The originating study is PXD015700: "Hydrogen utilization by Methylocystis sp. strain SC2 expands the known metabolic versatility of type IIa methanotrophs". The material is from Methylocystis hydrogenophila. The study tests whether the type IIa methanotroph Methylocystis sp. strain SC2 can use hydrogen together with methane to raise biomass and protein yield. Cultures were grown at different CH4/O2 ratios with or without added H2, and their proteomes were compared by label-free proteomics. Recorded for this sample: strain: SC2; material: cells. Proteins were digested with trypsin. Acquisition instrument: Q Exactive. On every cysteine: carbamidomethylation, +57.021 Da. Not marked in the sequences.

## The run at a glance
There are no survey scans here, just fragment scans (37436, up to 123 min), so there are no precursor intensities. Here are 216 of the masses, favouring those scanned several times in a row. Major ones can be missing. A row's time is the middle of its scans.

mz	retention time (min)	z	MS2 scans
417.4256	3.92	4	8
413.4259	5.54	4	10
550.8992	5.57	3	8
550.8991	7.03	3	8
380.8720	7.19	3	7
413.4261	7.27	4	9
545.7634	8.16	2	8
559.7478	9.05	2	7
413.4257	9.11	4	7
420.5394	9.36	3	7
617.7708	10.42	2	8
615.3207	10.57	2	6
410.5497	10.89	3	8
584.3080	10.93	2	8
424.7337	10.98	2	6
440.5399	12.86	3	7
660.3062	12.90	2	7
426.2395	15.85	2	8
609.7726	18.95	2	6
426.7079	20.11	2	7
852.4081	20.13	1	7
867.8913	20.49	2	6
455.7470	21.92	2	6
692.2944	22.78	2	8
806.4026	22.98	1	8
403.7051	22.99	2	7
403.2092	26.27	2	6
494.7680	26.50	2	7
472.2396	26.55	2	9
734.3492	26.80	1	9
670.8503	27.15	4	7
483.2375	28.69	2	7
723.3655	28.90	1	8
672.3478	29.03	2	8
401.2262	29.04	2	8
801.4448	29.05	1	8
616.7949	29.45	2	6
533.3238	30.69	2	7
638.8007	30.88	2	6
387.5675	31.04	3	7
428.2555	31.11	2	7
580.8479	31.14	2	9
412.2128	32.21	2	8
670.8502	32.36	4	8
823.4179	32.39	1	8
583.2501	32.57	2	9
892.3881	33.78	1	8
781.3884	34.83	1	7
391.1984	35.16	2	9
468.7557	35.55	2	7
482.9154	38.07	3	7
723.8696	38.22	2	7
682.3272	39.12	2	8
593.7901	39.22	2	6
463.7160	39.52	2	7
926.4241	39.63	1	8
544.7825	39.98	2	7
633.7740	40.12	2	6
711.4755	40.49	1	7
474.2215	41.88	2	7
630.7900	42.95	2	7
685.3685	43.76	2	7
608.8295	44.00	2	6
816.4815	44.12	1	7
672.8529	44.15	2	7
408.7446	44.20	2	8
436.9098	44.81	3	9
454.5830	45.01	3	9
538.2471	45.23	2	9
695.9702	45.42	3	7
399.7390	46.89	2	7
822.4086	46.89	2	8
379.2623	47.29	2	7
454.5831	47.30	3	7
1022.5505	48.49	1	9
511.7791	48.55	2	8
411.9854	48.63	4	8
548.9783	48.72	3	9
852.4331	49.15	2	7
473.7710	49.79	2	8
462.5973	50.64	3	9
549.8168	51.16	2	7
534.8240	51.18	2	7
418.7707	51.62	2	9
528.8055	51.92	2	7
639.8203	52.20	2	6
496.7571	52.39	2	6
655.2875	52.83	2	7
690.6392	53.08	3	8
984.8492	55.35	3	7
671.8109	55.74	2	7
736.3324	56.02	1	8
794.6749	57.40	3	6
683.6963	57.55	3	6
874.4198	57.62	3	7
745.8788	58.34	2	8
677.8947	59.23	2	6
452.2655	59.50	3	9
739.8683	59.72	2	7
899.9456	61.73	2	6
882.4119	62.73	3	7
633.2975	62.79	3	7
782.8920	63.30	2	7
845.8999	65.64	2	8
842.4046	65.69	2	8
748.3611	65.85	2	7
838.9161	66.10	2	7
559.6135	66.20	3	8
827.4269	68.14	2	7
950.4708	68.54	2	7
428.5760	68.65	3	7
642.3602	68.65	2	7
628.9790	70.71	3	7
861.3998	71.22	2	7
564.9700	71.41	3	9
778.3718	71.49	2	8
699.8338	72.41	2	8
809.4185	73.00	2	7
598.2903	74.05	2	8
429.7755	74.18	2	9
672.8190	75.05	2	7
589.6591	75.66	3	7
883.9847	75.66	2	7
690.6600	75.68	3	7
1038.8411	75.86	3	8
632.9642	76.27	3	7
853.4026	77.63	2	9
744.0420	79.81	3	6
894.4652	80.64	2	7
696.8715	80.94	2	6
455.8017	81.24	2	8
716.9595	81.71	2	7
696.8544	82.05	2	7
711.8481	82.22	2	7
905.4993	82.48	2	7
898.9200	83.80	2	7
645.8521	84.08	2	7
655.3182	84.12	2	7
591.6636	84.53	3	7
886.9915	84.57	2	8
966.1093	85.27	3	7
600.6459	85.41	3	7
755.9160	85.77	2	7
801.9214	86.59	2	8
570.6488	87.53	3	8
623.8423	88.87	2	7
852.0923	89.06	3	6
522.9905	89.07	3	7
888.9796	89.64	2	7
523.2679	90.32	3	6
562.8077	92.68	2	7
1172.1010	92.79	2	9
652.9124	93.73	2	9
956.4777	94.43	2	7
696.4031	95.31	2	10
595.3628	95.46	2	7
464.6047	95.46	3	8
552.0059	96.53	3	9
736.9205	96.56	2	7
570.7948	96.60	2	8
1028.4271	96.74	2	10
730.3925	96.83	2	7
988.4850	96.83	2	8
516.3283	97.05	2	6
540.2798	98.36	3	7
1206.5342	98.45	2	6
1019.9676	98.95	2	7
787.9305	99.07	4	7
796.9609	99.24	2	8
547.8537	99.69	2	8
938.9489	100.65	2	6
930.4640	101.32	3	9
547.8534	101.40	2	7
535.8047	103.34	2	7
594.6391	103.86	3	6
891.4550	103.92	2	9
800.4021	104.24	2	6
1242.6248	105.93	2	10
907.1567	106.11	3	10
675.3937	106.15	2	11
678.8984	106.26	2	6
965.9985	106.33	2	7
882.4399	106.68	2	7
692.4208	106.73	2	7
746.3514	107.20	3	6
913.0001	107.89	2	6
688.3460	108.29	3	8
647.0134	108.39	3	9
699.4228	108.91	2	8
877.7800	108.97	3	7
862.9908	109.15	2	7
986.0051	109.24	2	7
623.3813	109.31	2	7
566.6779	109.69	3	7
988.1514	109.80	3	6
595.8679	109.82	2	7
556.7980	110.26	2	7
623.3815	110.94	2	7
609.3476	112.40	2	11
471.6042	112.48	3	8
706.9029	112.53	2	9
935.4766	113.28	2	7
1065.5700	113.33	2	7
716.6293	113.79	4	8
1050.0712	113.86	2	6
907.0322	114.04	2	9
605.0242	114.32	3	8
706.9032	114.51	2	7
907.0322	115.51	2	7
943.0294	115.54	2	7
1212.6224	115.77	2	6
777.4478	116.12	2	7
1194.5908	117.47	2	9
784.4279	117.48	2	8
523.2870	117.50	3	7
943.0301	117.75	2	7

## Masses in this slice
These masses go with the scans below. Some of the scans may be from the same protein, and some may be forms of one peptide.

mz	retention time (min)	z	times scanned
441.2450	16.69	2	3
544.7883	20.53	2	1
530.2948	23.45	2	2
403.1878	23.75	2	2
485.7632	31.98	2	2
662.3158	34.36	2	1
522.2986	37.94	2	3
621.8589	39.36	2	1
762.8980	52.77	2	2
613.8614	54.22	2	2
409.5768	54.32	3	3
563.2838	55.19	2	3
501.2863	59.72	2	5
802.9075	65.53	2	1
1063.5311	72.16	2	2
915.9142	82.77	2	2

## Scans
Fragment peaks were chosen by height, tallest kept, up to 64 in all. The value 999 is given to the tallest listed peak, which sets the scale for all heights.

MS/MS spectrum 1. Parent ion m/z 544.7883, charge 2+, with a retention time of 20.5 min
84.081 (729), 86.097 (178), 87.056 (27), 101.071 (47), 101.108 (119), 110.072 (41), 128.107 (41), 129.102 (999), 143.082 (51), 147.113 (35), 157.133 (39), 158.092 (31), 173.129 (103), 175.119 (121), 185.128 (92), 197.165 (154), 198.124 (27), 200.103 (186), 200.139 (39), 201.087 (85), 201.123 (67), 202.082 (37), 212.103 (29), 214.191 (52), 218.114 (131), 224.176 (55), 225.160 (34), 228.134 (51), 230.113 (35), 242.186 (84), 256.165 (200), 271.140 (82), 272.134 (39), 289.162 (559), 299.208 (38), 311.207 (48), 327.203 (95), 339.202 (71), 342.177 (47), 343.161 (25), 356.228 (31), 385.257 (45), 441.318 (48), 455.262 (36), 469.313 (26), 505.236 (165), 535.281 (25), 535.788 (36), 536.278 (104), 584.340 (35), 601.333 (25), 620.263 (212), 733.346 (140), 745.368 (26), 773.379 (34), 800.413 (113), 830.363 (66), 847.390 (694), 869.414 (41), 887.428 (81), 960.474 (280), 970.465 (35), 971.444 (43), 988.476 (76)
Rank 1: KINIDTDNR
Est. probability: 0.99
Interpreted peaks: 84.081 (Imm-K-NH3) | 847.390 (y7) | 289.162 (y2) | 960.474 (y8) | 620.263 (y5) | 86.097 (Imm-L/I) | 505.236 (y4) | 733.346 (y6) | 175.119 (y1) | 101.108 (a1) | 800.413 (b7) | 536.278 (parent-NH3++) | 242.186 (b2) | 339.202 (b3-NH3) | 830.363 (y7-NH3) | 224.176 (b2-H2O) | 214.191 (a2) | 228.134 (int. IN) | 441.318 (a4) | 272.134 (y2-NH3) | 200.139 (int. IN-CO) | 535.788 (parent-H2O++) | 584.340 (b5) | 225.160 (b2-NH3) | 356.228 (b3) | 158.092 (y1-NH3) | 87.056 (Imm-N) | 469.313 (b4) | 343.161 (int. NID)

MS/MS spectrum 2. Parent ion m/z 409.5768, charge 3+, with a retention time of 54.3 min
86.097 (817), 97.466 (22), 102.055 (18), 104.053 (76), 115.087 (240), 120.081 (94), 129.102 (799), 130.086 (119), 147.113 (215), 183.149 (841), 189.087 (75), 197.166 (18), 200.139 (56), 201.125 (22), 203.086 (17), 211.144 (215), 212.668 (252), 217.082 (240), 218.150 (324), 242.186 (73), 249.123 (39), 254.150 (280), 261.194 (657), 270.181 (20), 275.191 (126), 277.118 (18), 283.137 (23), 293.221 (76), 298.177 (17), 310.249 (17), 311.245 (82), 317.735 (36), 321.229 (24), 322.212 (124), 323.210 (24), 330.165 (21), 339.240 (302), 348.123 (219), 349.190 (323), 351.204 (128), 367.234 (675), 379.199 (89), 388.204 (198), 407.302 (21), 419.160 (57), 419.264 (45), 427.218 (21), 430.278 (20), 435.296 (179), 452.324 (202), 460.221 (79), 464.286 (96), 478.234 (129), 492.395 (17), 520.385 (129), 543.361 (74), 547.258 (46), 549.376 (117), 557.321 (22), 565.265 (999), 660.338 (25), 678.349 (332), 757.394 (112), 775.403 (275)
Rank 1: IKPIPLSEMAK
Est. probability: 0.99
Interpreted peaks: 565.265 (y5) | 183.149 (int. PI-CO) | 86.097 (Imm-L/I) | 129.102 (y1-H2O) | 678.349 (y6) | 218.150 (y2) | 349.190 (y3) | 339.240 (b3) | 775.403 (y7) | 217.082 (int. SE) | 348.123 (int. SEM) | 211.144 (int. PI) | 147.113 (y1) | 452.324 (b4) | 388.204 (y7++) | 435.296 (b4-NH3) | 478.234 (y4) | 275.191 (b5++) | 322.212 (b3-NH3) | 130.086 (y1-NH3) | 549.376 (b5) | 757.394 (y7-H2O) | 379.199 (y7-H2O++) | 311.245 (a3) | 460.221 (y4-H2O) | 104.053 (Imm-M) | 189.087 (int. SE-CO) | 242.186 (b2) | 419.160 (int. SEMA) | 200.139 (y2-H2O) | 547.258 (y5-H2O) | 660.338 (y6-H2O) | 321.229 (b3-H2O) | 283.137 (y5++) | 557.321 (y10++) | 201.125 (y2-NH3) | 330.165 (int. LSE) | 427.218 (int. PLSE) | 102.055 (Imm-E) | 203.086 (int. MA) | 298.177 (int. PLS)

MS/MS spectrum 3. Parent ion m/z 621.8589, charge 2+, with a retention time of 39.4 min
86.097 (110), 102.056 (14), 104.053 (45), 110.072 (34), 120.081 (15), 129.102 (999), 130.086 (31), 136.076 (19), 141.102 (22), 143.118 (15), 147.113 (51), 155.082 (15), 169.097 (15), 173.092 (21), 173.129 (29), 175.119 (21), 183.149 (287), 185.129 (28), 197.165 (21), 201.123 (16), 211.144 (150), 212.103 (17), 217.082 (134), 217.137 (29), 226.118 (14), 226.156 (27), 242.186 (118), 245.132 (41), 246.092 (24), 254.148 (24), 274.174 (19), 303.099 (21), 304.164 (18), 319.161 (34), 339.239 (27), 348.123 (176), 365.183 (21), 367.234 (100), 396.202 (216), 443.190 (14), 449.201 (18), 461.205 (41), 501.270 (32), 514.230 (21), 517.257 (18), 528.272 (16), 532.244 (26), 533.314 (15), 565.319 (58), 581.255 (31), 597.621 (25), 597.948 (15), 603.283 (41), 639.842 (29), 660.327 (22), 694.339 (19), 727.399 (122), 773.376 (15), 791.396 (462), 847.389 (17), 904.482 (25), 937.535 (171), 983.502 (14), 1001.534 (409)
Compared with scan 2, the neutral mass is about 15.99 Da heavier. Recurring here: scan 2's b2, b3 and y1. Shifted by that mass, divided by the ion's charge: that scan's y3 to 365.183, y5 to 581.255, y6 to 694.339, y7 to 791.396, y7++ to 396.202.
Rank 1: IKPIPLSEM[+15.9949]AK
Est. probability: 0.99
Interpreted peaks: 129.102 (y1-H2O) | 791.396 (y7) | 1001.534 (y9) | 396.202 (y7++) | 348.123 (int. EM[+15.9949]A) | 937.535 (y9-CH4SO) | 727.399 (y7-CH4SO) | 242.186 (b2) | 86.097 (Imm-L/I) | 565.319 (y10++) | 147.113 (y1) | 104.053 (Imm-M) | 501.270 (y9++) | 130.086 (y1-NH3) | 581.255 (y5) | 339.239 (b3) | 904.482 (y8) | 365.183 (y3) | 694.339 (y6) | 201.123 (y2-NH3) | 533.314 (y10-CH4SO++) | 102.056 (Imm-E)

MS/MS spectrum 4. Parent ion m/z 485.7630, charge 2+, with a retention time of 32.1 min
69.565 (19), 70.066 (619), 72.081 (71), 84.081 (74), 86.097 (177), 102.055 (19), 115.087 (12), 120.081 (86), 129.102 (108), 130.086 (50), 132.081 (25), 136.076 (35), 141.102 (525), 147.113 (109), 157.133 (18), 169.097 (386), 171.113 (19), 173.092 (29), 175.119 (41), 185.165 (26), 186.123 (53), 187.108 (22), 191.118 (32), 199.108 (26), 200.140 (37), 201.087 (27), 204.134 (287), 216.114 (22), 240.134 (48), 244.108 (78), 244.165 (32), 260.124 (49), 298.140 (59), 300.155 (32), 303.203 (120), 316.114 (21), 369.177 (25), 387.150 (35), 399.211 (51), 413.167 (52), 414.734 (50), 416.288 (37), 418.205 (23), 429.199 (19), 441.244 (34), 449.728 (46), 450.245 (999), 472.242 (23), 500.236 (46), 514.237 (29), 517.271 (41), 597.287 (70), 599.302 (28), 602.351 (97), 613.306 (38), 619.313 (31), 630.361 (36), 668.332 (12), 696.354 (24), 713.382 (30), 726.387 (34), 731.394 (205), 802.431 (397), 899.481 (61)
Rank 1: APAEDAIVGK
Est. probability: 0.99
Interpreted peaks: 450.245 (y9++) | 70.066 (Imm-P) | 141.102 (a2) | 802.431 (y8) | 169.097 (b2) | 204.134 (y2) | 731.394 (y7) | 86.097 (Imm-L/I) | 303.203 (y3) | 147.113 (y1) | 129.102 (y1-H2O) | 602.351 (y6) | 84.081 (Imm-K-NH3) | 72.081 (Imm-V) | 597.287 (int. PAEDAI) | 899.481 (y9) | 298.140 (int. PAE) | 186.123 (y2-H2O) | 413.167 (int. PAED) | 130.086 (y1-NH3) | 240.134 (b3) | 416.288 (y4) | 387.150 (int. AEDA) | 441.244 (y9-H2O++) | 300.155 (int. DAI) | 244.165 (y5++) | 713.382 (y7-H2O) | 173.092 (int. AE-CO) | 201.087 (int. AE) | 369.177 (b4) | 187.108 (y2-NH3) | 316.114 (int. AED) | 102.055 (Imm-E) | 429.199 (int. EDAI) | 668.332 (b7)

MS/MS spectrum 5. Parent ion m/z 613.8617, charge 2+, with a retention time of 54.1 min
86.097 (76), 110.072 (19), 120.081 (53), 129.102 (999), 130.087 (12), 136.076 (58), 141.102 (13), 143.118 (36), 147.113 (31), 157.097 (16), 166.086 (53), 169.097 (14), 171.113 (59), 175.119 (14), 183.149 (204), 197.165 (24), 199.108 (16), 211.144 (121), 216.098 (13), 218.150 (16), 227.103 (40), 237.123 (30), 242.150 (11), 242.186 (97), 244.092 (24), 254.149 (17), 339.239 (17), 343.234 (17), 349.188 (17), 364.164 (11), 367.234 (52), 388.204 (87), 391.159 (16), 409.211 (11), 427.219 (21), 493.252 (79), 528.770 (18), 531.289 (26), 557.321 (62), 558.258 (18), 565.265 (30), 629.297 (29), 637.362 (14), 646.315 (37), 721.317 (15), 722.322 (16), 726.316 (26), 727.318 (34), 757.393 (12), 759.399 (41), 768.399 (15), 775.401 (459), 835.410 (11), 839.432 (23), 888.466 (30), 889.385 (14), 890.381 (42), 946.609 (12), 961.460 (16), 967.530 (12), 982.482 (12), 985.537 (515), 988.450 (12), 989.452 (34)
The same neutral mass as scan 2, in a different charge state and at about the same time. Recurring here: scan 2's b3, y1, y2, y3, y5, y7, y7++ and y10++.
Rank 1: IKPIPLSEMAK
Est. probability: 0.99
Interpreted peaks: 129.102 (y1-H2O) | 985.537 (y9) | 775.401 (y7) | 242.186 (b2) | 388.204 (y7++) | 86.097 (Imm-L/I) | 557.321 (y10++) | 147.113 (y1) | 565.265 (y5) | 629.297 (int. PLSEMA) | 427.219 (int. PLSE) | 558.258 (int. PLSEM) | 339.239 (b3) | 349.188 (y3) | 218.150 (y2) | 967.530 (y9-H2O) | 757.393 (y7-H2O) | 130.087 (y1-NH3)

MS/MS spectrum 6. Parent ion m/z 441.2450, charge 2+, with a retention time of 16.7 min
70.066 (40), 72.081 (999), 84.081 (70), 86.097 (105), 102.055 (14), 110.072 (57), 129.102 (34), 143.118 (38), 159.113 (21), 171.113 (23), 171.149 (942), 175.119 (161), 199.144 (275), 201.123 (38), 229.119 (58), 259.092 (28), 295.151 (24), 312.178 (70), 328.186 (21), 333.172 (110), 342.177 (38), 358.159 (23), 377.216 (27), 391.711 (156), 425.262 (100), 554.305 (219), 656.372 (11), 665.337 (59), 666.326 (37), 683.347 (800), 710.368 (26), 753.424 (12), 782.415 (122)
Rank 1: VVEEIHR
Est. probability: 0.99
Interpreted peaks: 72.081 (Imm-V) | 171.149 (a2) | 683.347 (y5) | 199.144 (b2) | 554.305 (y4) | 175.119 (y1) | 391.711 (y6++) | 782.415 (y6) | 333.172 (y5-H2O++) | 86.097 (Imm-L/I) | 425.262 (y3) | 312.178 (y2) | 665.337 (y5-H2O) | 229.119 (int. VE) | 110.072 (Imm-H) | 342.177 (y5++) | 201.123 (int. VE-CO) | 666.326 (y5-NH3) | 259.092 (int. EE) | 295.151 (y2-NH3) | 358.159 (int. VEE) | 328.186 (b3) | 102.055 (Imm-E)

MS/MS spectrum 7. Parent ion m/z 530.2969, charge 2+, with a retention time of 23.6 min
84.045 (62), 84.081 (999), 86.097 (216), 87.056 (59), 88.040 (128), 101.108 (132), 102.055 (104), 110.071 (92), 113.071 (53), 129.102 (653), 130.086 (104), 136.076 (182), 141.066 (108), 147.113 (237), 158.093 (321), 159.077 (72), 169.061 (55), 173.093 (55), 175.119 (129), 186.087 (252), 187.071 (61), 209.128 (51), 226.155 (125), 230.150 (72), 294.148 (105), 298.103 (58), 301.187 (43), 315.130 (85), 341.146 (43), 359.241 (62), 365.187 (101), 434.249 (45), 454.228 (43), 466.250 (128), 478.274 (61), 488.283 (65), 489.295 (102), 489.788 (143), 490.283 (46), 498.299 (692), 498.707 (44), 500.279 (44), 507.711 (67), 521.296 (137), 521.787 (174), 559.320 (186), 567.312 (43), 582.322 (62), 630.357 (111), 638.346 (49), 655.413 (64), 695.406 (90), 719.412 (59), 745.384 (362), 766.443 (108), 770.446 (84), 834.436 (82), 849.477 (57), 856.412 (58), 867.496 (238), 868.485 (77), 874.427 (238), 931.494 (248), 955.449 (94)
Rank 1: KPDGAILAM[+15.9949]K
Est. probability: 0.99
Interpreted peaks: 84.081 (Imm-K-NH3) | 498.299 (parent-CH4SO++) | 129.102 (y1-H2O) | 931.494 (y9) | 867.496 (y9-CH4SO) | 147.113 (y1) | 86.097 (Imm-L/I) | 521.787 (parent-NH3++) | 521.296 (parent-H2O++) | 101.108 (a1) | 466.250 (y9++) | 88.040 (Imm-D) | 226.155 (b2) | 766.443 (b8) | 294.148 (y2) | 130.086 (y1-NH3) | 365.187 (y3) | 695.406 (b7) | 770.446 (y8-CH4SO) | 834.436 (y8) | 230.150 (y2-CH4SO) | 655.413 (y7-CH4SO) | 582.322 (b6) | 478.274 (y4) | 719.412 (y7) | 849.477 (b9-CH4SO) | 209.128 (b2-NH3) | 434.249 (y9-CH4SO++) | 341.146 (int. PDGA) | 567.312 (int. PDGAIL) | 301.187 (y3-CH4SO) | 454.228 (int. PDGAI)

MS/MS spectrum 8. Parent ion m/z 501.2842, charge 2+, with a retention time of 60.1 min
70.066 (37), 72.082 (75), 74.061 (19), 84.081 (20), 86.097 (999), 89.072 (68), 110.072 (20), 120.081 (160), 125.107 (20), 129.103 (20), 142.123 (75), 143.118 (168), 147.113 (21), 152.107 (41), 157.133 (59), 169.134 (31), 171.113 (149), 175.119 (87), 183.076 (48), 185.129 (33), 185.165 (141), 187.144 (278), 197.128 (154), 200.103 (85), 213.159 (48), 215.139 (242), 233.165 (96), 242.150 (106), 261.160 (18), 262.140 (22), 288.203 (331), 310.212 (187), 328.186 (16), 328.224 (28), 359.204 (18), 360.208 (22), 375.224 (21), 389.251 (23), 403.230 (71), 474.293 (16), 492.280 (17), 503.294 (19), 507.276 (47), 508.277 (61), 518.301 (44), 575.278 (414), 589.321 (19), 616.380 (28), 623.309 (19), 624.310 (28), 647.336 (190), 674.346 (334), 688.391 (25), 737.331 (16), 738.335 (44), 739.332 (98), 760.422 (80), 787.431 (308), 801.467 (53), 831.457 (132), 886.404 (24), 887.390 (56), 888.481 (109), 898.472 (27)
Rank 1: LTLVGDDLR
Est. probability: 0.95
Interpreted peaks: 86.097 (Imm-L/I) | 575.278 (y5) | 674.346 (y6) | 288.203 (y2) | 787.431 (y7) | 187.144 (a2) | 215.139 (b2) | 310.212 (b3-H2O) | 197.128 (b2-H2O) | 185.165 (int. LV-CO) | 888.481 (y8) | 175.119 (y1) | 72.082 (Imm-V) | 403.230 (y3) | 213.159 (int. LV) | 328.224 (b3) | 74.061 (Imm-T) | 492.280 (parent-H2O++)
Likely also present: GLAIEEITR [z=2] - 171.113 (b2) | 242.150 (b3) | 389.251 (y3) | 647.336 (y5) | 760.422 (y6) | 831.457 (y7)

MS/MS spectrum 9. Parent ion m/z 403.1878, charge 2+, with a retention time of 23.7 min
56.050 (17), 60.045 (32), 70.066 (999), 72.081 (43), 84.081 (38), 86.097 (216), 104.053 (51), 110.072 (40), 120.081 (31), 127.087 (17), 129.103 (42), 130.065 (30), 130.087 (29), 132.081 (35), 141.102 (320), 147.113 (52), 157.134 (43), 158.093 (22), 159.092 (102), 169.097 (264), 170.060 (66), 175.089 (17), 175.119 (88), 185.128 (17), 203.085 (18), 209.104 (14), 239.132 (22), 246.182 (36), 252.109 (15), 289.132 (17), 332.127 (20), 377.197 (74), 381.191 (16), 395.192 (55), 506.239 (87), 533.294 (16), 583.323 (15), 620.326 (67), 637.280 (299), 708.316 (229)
Rank 1: PAMEAMR
Est. probability: 0.99
Interpreted peaks: 70.066 (Imm-P) | 141.102 (a2) | 637.280 (y5) | 169.097 (b2) | 708.316 (y6) | 175.119 (y1) | 506.239 (y4) | 377.197 (y3) | 104.053 (Imm-M) | 158.093 (y1-NH3) | 332.127 (int. AME) | 203.085 (int. AM) | 289.132 (y2-NH3) | 175.089 (int. AM-CO)

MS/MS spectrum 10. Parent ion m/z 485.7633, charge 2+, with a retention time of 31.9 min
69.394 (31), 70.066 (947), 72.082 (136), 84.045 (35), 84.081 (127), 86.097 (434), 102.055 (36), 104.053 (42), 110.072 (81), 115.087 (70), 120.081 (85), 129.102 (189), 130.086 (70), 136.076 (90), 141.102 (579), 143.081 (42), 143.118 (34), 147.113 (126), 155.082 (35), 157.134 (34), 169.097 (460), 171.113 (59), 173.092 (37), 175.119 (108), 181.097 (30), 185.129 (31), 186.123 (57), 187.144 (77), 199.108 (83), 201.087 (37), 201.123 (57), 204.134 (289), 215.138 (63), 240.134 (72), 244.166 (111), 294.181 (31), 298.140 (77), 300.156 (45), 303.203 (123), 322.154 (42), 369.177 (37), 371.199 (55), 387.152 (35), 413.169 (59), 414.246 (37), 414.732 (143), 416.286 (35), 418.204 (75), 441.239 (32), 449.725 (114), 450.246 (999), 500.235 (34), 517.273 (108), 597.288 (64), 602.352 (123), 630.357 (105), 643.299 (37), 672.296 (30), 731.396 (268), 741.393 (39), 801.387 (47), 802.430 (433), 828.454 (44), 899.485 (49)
Same precursor as scan 4 and at about the same time. Recurring here: scan 4's y3, y4, y5++, y6, y7, y8, y9 and y9++.
Rank 1: APAEDAIVGK
Est. probability: 0.99
Interpreted peaks: 450.246 (y9++) | 70.066 (Imm-P) | 141.102 (a2) | 169.097 (b2) | 86.097 (Imm-L/I) | 802.430 (y8) | 204.134 (y2) | 731.396 (y7) | 129.102 (y1-H2O) | 72.082 (Imm-V) | 84.081 (Imm-K-NH3) | 147.113 (y1) | 303.203 (y3) | 602.352 (y6) | 244.166 (y5++) | 298.140 (int. PAE) | 240.134 (b3) | 130.086 (y1-NH3) | 597.288 (int. PAEDAI) | 413.169 (int. PAED) | 186.123 (y2-H2O) | 899.485 (y9) | 300.156 (int. DAI) | 201.087 (int. AE) | 369.177 (b4) | 173.092 (int. AE-CO) | 102.055 (Imm-E) | 84.045 (Imm-E-H2O) | 387.152 (int. AEDA) | 416.286 (y4) | 157.134 (int. AI-CO) | 441.239 (y9-H2O++) | 185.129 (int. AI)

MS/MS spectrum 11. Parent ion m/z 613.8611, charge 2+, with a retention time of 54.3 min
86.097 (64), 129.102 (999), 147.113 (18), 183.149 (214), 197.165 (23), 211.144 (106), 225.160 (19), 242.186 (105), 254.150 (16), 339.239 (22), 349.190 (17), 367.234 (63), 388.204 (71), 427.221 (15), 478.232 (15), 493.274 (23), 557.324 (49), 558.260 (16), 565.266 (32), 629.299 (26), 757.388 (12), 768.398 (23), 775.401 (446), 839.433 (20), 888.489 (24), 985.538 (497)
The same neutral mass as scan 2, in a different charge state and at about the same time. The peaks in common include scan 2's b3, y1, y3, y4, y5, y7, y7++ and y10++.
Rank 1: IKPIPLSEMAK
Est. probability: 0.99
Interpreted peaks: 129.102 (y1-H2O) | 985.538 (y9) | 775.401 (y7) | 183.149 (int. PI-CO) | 211.144 (int. PI) | 242.186 (b2) | 388.204 (y7++) | 86.097 (Imm-L/I) | 557.324 (y10++) | 565.266 (y5) | 629.299 (int. PLSEMA) | 888.489 (y8) | 493.274 (y9++) | 339.239 (b3) | 225.160 (b2-NH3) | 147.113 (y1) | 349.190 (y3) | 558.260 (int. PLSEM) | 427.221 (int. PLSE) | 478.232 (y4) | 757.388 (y7-H2O)

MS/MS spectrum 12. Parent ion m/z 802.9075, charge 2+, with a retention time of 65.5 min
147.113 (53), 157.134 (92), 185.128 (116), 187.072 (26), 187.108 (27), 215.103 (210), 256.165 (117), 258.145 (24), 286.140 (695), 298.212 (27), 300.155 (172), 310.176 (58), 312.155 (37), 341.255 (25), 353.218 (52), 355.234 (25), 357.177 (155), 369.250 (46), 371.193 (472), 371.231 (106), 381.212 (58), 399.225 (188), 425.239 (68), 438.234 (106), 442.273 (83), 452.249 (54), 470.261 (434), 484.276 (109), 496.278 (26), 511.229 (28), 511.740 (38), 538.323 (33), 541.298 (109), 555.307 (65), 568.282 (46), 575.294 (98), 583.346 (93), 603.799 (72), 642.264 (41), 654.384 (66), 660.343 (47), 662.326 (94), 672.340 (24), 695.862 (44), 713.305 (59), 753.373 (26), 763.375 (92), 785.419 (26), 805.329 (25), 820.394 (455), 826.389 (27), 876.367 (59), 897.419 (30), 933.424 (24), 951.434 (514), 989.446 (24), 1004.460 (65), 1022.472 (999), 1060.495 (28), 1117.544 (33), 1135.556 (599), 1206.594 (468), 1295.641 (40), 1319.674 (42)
Rank 1: VDALAIAMGTSHGAYK
Est. probability: 0.99
Interpreted peaks: 1022.472 (y10) | 286.140 (b3) | 1135.556 (y11) | 951.434 (y9) | 371.193 (int. DALA) | 1206.594 (y12) | 820.394 (y8) | 470.261 (b5) | 215.103 (b2) | 399.225 (b4) | 300.155 (int. DAL) | 256.165 (int. ALA) | 185.128 (int. AL) | 371.231 (a4) | 438.234 (y4) | 575.294 (y5) | 662.326 (y6) | 583.346 (b6) | 763.375 (y7) | 157.134 (int. AL-CO) | 603.799 (y12++) | 654.384 (b7) | 1004.460 (y10-H2O) | 381.212 (y3) | 310.176 (y2) | 452.249 (b5-H2O) | 147.113 (y1) | 660.343 (y13++) | 369.250 (int. ALAI) | 568.282 (y11++) | 695.862 (y14++) | 1319.674 (y13) | 1295.641 (b14) | 511.740 (y10++) | 1117.544 (y11-H2O) | 187.108 (a2) | 298.212 (int. LAI) | 753.373 (y15++) | 785.419 (b8) | 187.072 (int. DA) | 933.424 (y9-H2O) | 258.145 (a3)

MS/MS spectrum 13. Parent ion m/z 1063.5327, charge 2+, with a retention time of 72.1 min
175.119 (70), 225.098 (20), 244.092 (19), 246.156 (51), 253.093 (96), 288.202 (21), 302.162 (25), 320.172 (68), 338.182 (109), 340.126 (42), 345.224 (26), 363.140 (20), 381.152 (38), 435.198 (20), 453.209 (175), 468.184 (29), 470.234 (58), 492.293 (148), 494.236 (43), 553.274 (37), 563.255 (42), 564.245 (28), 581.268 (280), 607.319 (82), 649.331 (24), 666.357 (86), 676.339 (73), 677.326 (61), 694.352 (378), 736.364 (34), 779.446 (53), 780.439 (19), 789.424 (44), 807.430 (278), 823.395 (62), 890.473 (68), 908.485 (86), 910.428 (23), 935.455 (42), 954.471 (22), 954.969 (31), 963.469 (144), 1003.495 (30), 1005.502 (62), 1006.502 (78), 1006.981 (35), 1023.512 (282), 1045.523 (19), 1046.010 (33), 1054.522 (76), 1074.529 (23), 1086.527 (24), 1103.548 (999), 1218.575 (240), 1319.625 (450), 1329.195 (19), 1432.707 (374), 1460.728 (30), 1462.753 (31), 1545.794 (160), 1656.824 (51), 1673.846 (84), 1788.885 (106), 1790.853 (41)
Rank 1: LSHDQLLTDPAQAEDFVAR
Est. probability: 0.99
Interpreted peaks: 1103.548 (y10) | 1319.625 (y12) | 694.352 (b6) | 1432.707 (y13) | 1023.512 (b9) | 581.268 (b5) | 807.430 (b7) | 1218.575 (y11) | 453.209 (b4) | 1545.794 (y14) | 492.293 (y4) | 963.469 (y17++) | 338.182 (b3) | 1788.885 (y16) | 253.093 (int. HD) | 908.485 (b8) | 666.357 (a6) | 1673.846 (y15) | 607.319 (y5) | 1006.502 (y9) | 1054.522 (parent-H2O++) | 676.339 (b6-H2O) | 175.119 (y1) | 320.172 (b3-H2O) | 890.473 (b8-H2O) | 1005.502 (b9-H2O) | 677.326 (b6-NH3) | 779.446 (a7) | 1656.824 (y15-NH3) | 246.156 (y2) | 789.424 (b7-H2O) | 494.236 (int. HDQL) | 563.255 (b5-H2O) | 935.455 (y8) | 340.126 (int. SHD) | 381.152 (int. HDQ) | 553.274 (a5) | 1006.981 (y18++) | 736.364 (y6) | 954.969 (y17-H2O++ isotope) | 468.184 (int. SHDQ) | 564.245 (b5-NH3) | 345.224 (y3) | 1086.527 (y10-NH3) | 954.471 (y17-H2O++) | 435.198 (b4-H2O) | 225.098 (int. SH) | 244.092 (int. DQ)

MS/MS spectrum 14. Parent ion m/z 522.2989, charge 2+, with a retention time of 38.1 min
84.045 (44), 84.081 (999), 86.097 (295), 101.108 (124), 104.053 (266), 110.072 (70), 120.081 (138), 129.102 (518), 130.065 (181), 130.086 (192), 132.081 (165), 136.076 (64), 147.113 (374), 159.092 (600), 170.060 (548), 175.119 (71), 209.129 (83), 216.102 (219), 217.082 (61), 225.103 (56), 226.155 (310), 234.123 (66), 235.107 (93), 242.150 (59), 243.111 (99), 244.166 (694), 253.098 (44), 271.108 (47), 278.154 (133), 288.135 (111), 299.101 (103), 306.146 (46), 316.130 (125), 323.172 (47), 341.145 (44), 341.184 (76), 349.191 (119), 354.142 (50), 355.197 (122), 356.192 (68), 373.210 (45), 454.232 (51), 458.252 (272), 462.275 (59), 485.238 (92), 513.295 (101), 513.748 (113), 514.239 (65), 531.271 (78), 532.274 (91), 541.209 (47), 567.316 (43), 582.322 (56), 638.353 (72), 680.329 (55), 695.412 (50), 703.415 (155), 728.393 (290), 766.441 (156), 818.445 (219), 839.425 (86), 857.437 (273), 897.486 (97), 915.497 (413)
Relative to scan 7, this peptide measures about 16.00 Da lighter. The peaks in common include that scan's b2, b6, b7, b8 and y1. Moved by the same mass: that scan's y2 to 278.154, y3 to 349.191, y4 to 462.275, y7 to 703.415, y8 to 818.445.
Rank 1: KPDGAILAMK
Est. probability: 0.99
Interpreted peaks: 84.081 (Imm-K-NH3) | 129.102 (y1-H2O) | 915.497 (y9) | 147.113 (y1) | 226.155 (b2) | 86.097 (Imm-L/I) | 458.252 (y9++) | 104.053 (Imm-M) | 818.445 (y8) | 130.086 (y1-NH3) | 766.441 (b8) | 703.415 (y7) | 278.154 (y2) | 101.108 (a1) | 349.191 (y3) | 513.295 (parent-H2O++) | 897.486 (b9) | 209.129 (b2-NH3) | 341.184 (b3) | 462.275 (y4) | 242.150 (int. GAI) | 582.322 (b6) | 454.232 (int. PDGAI) | 695.412 (b7) | 323.172 (b3-H2O) | 341.145 (int. PDGA) | 567.316 (int. PDGAIL)

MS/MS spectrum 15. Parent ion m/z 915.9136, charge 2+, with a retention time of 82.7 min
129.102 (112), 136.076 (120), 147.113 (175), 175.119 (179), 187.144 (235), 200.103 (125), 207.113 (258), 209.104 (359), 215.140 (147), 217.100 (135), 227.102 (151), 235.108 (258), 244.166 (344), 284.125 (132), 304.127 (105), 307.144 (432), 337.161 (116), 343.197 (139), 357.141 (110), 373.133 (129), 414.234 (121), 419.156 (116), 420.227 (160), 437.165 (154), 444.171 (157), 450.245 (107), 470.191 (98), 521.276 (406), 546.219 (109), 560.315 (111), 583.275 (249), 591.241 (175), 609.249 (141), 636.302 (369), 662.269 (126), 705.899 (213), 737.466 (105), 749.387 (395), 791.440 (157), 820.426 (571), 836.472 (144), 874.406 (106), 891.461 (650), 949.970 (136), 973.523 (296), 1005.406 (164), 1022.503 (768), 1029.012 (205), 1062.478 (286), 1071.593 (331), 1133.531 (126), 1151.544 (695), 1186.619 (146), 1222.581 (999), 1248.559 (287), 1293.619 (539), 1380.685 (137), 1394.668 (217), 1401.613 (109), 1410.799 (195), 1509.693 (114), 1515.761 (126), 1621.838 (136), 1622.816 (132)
Rank 1: ADPEGLWGMSADEIDPK
Est. probability: 0.90
Interpreted peaks: 244.166 (y2) | 1248.559 (y11) | 1062.478 (y10) | 583.275 (b6) | 147.113 (y1) | 284.125 (b3) | 129.102 (y1-H2O) | 874.406 (y8) | 470.191 (b5)

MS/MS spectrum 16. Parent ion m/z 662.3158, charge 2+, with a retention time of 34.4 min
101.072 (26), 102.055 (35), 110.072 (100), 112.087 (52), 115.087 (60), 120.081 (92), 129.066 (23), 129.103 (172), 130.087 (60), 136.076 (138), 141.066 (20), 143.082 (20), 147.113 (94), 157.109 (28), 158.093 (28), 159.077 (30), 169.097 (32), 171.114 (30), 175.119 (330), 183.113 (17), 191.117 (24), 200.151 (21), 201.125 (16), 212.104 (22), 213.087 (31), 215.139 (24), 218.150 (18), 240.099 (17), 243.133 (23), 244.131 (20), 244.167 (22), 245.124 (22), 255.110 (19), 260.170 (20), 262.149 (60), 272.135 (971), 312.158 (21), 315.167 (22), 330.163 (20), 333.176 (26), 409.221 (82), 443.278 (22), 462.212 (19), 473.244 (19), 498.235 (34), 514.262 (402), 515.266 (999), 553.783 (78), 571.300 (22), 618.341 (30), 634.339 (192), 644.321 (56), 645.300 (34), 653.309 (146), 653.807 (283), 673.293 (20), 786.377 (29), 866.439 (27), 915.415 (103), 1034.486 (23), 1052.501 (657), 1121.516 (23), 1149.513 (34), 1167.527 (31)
Rank 1: RDGEGSAIEFSR
Est. probability: 0.99
Interpreted peaks: 272.135 (b2) | 1052.501 (y10) | 175.119 (y1) | 653.807 (parent-NH3++) | 653.309 (parent-H2O++) | 915.415 (b9) | 120.081 (Imm-F) | 409.221 (y3) | 262.149 (y2) | 112.087 (Imm-R-NH3) | 102.055 (Imm-E) | 498.235 (y9++) | 645.300 (a7) | 1149.513 (b11) | 1167.527 (y11) | 159.077 (int. SA) | 786.377 (b8) | 157.109 (y1-H2O) | 158.093 (y1-NH3) | 866.439 (y8) | 215.139 (int. IE-CO) | 1034.486 (y10-H2O) | 243.133 (int. IE) | 1121.516 (a11) | 245.124 (y2-NH3) | 673.293 (b7) | 141.066 (int. SA-H2O) | 255.110 (b2-NH3)

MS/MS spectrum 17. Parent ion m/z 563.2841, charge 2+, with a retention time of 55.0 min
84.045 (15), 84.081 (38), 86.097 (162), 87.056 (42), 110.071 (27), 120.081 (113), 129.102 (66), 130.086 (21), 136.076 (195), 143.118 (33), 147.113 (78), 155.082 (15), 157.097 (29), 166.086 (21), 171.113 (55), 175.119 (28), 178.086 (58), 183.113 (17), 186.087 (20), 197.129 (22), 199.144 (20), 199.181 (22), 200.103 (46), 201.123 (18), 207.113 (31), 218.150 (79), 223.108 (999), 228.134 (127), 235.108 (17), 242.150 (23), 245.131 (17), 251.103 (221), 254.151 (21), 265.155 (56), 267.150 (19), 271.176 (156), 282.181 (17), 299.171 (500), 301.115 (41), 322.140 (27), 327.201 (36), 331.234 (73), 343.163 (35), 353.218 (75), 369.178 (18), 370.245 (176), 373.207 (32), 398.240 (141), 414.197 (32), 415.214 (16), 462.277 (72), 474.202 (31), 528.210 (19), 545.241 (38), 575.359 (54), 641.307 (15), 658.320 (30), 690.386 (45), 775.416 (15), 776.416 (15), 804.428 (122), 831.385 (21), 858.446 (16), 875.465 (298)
Rank 1: SYANDIMLAK
Est. probability: 0.99
Interpreted peaks: 223.108 (a2) | 875.465 (y8) | 251.103 (b2) | 136.076 (Imm-Y) | 86.097 (Imm-L/I) | 804.428 (y7) | 218.150 (y2) | 147.113 (y1) | 331.234 (y3) | 462.277 (y4) | 129.102 (y1-H2O) | 575.359 (y5) | 690.386 (y6) | 87.056 (Imm-N) | 301.115 (int. AND) | 84.081 (Imm-K-NH3) | 343.163 (int. NDI) | 414.197 (int. ANDI) | 207.113 (int. YA-CO) | 474.202 (int. NDIM) | 322.140 (b3) | 130.086 (y1-NH3) | 186.087 (int. AN) | 201.123 (y2-NH3) | 245.131 (int. IM) | 235.108 (int. YA) | 858.446 (y8-NH3)

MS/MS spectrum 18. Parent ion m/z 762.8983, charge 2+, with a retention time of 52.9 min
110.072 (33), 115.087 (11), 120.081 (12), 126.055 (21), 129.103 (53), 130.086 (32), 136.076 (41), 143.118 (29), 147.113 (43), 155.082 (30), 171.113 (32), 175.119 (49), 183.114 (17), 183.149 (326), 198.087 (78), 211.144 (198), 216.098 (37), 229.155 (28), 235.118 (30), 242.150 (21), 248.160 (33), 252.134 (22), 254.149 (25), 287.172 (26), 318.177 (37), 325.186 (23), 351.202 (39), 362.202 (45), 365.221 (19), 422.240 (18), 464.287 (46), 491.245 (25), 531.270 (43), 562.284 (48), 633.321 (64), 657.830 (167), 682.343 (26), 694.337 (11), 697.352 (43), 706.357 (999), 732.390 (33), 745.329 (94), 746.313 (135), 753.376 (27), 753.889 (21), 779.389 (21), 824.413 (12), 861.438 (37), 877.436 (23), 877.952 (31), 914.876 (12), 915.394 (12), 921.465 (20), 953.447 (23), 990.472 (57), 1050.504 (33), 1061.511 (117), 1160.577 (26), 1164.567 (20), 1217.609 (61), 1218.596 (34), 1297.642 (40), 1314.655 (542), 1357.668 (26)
Rank 1: LPPGVVEEAAAENTK
Est. probability: 0.99
Interpreted peaks: 706.357 (y14++) | 1314.655 (y13) | 183.149 (a2) | 211.144 (b2) | 657.830 (y13++) | 1061.511 (y10) | 198.087 (int. NT-H2O) | 633.321 (y6) | 1217.609 (y12) | 129.103 (y1-H2O) | 562.284 (y5) | 464.287 (b5) | 362.202 (y3) | 697.352 (y14-H2O++) | 147.113 (y1) | 351.202 (int. PPGV) | 216.098 (int. NT) | 248.160 (y2) | 130.086 (y1-NH3) | 155.082 (int. PG) | 1160.577 (y11) | 491.245 (y4) | 254.149 (int. PGV) | 252.134 (int. PPG) | 753.889 (parent-H2O++) | 365.221 (b4)

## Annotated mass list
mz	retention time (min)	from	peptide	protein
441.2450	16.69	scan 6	VVEEIHR	Fructose-1,6-bisphosphate aldolase (A0ABX6EH90)
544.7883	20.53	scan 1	KINIDTDNR	Fructose-1,6-bisphosphate aldolase (A0ABX6EH90)
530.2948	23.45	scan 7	KPDGAILAM[+15.9949]K	Fructose-1,6-bisphosphate aldolase (A0ABX6EH90)
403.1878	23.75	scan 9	PAMEAMR	Fructose-1,6-bisphosphate aldolase (A0ABX6EH90)
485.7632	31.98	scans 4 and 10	APAEDAIVGK	DUF1311 domain-containing protein (A0ABX6EMU4)
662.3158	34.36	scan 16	RDGEGSAIEFSR	DUF1311 domain-containing protein (A0ABX6EMU4)
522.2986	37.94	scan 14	KPDGAILAMK	Fructose-1,6-bisphosphate aldolase (A0ABX6EH90)
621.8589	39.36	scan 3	IKPIPLSEM[+15.9949]AK	Fructose-1,6-bisphosphate aldolase (A0ABX6EH90)
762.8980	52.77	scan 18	LPPGVVEEAAAENTK	DUF1311 domain-containing protein (A0ABX6EMU4)
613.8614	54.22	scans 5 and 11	IKPIPLSEMAK	Fructose-1,6-bisphosphate aldolase (A0ABX6EH90)
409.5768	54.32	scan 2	IKPIPLSEMAK	Fructose-1,6-bisphosphate aldolase (A0ABX6EH90)
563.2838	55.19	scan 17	SYANDIMLAK	Fructose-1,6-bisphosphate aldolase (A0ABX6EH90)
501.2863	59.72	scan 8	LTLVGDDLR	DUF1311 domain-containing protein (A0ABX6EMU4)
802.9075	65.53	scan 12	VDALAIAMGTSHGAYK	Fructose-1,6-bisphosphate aldolase (A0ABX6EH90)
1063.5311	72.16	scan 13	LSHDQLLTDPAQAEDFVAR	Fructose-1,6-bisphosphate aldolase (A0ABX6EH90)
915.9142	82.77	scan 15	ADPEGLWGMSADEIDPK	DUF1311 domain-containing protein (A0ABX6EMU4)

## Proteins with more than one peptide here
- Scans 1, 2, 3, 5, 6, 7, 9, 11, 12, 13, 14 and 17: 8 peptides of Fructose-1,6-bisphosphate aldolase (F7D13_06815, A0ABX6EH90, Methylocystis rosea). These scans cover residues 55-64, 166-184, 187-202, 206-222, 273-281, 307-313 and 332-342 of its 360 residues.
- Scans 4, 8, 10, 15, 16 and 18: 5 peptides of DUF1311 domain-containing protein (F7D13_14895, A0ABX6EMU4, Methylocystis rosea). These scans cover residues 73-82, 86-97, 107-115, 180-196 and 282-296 of its 301 residues.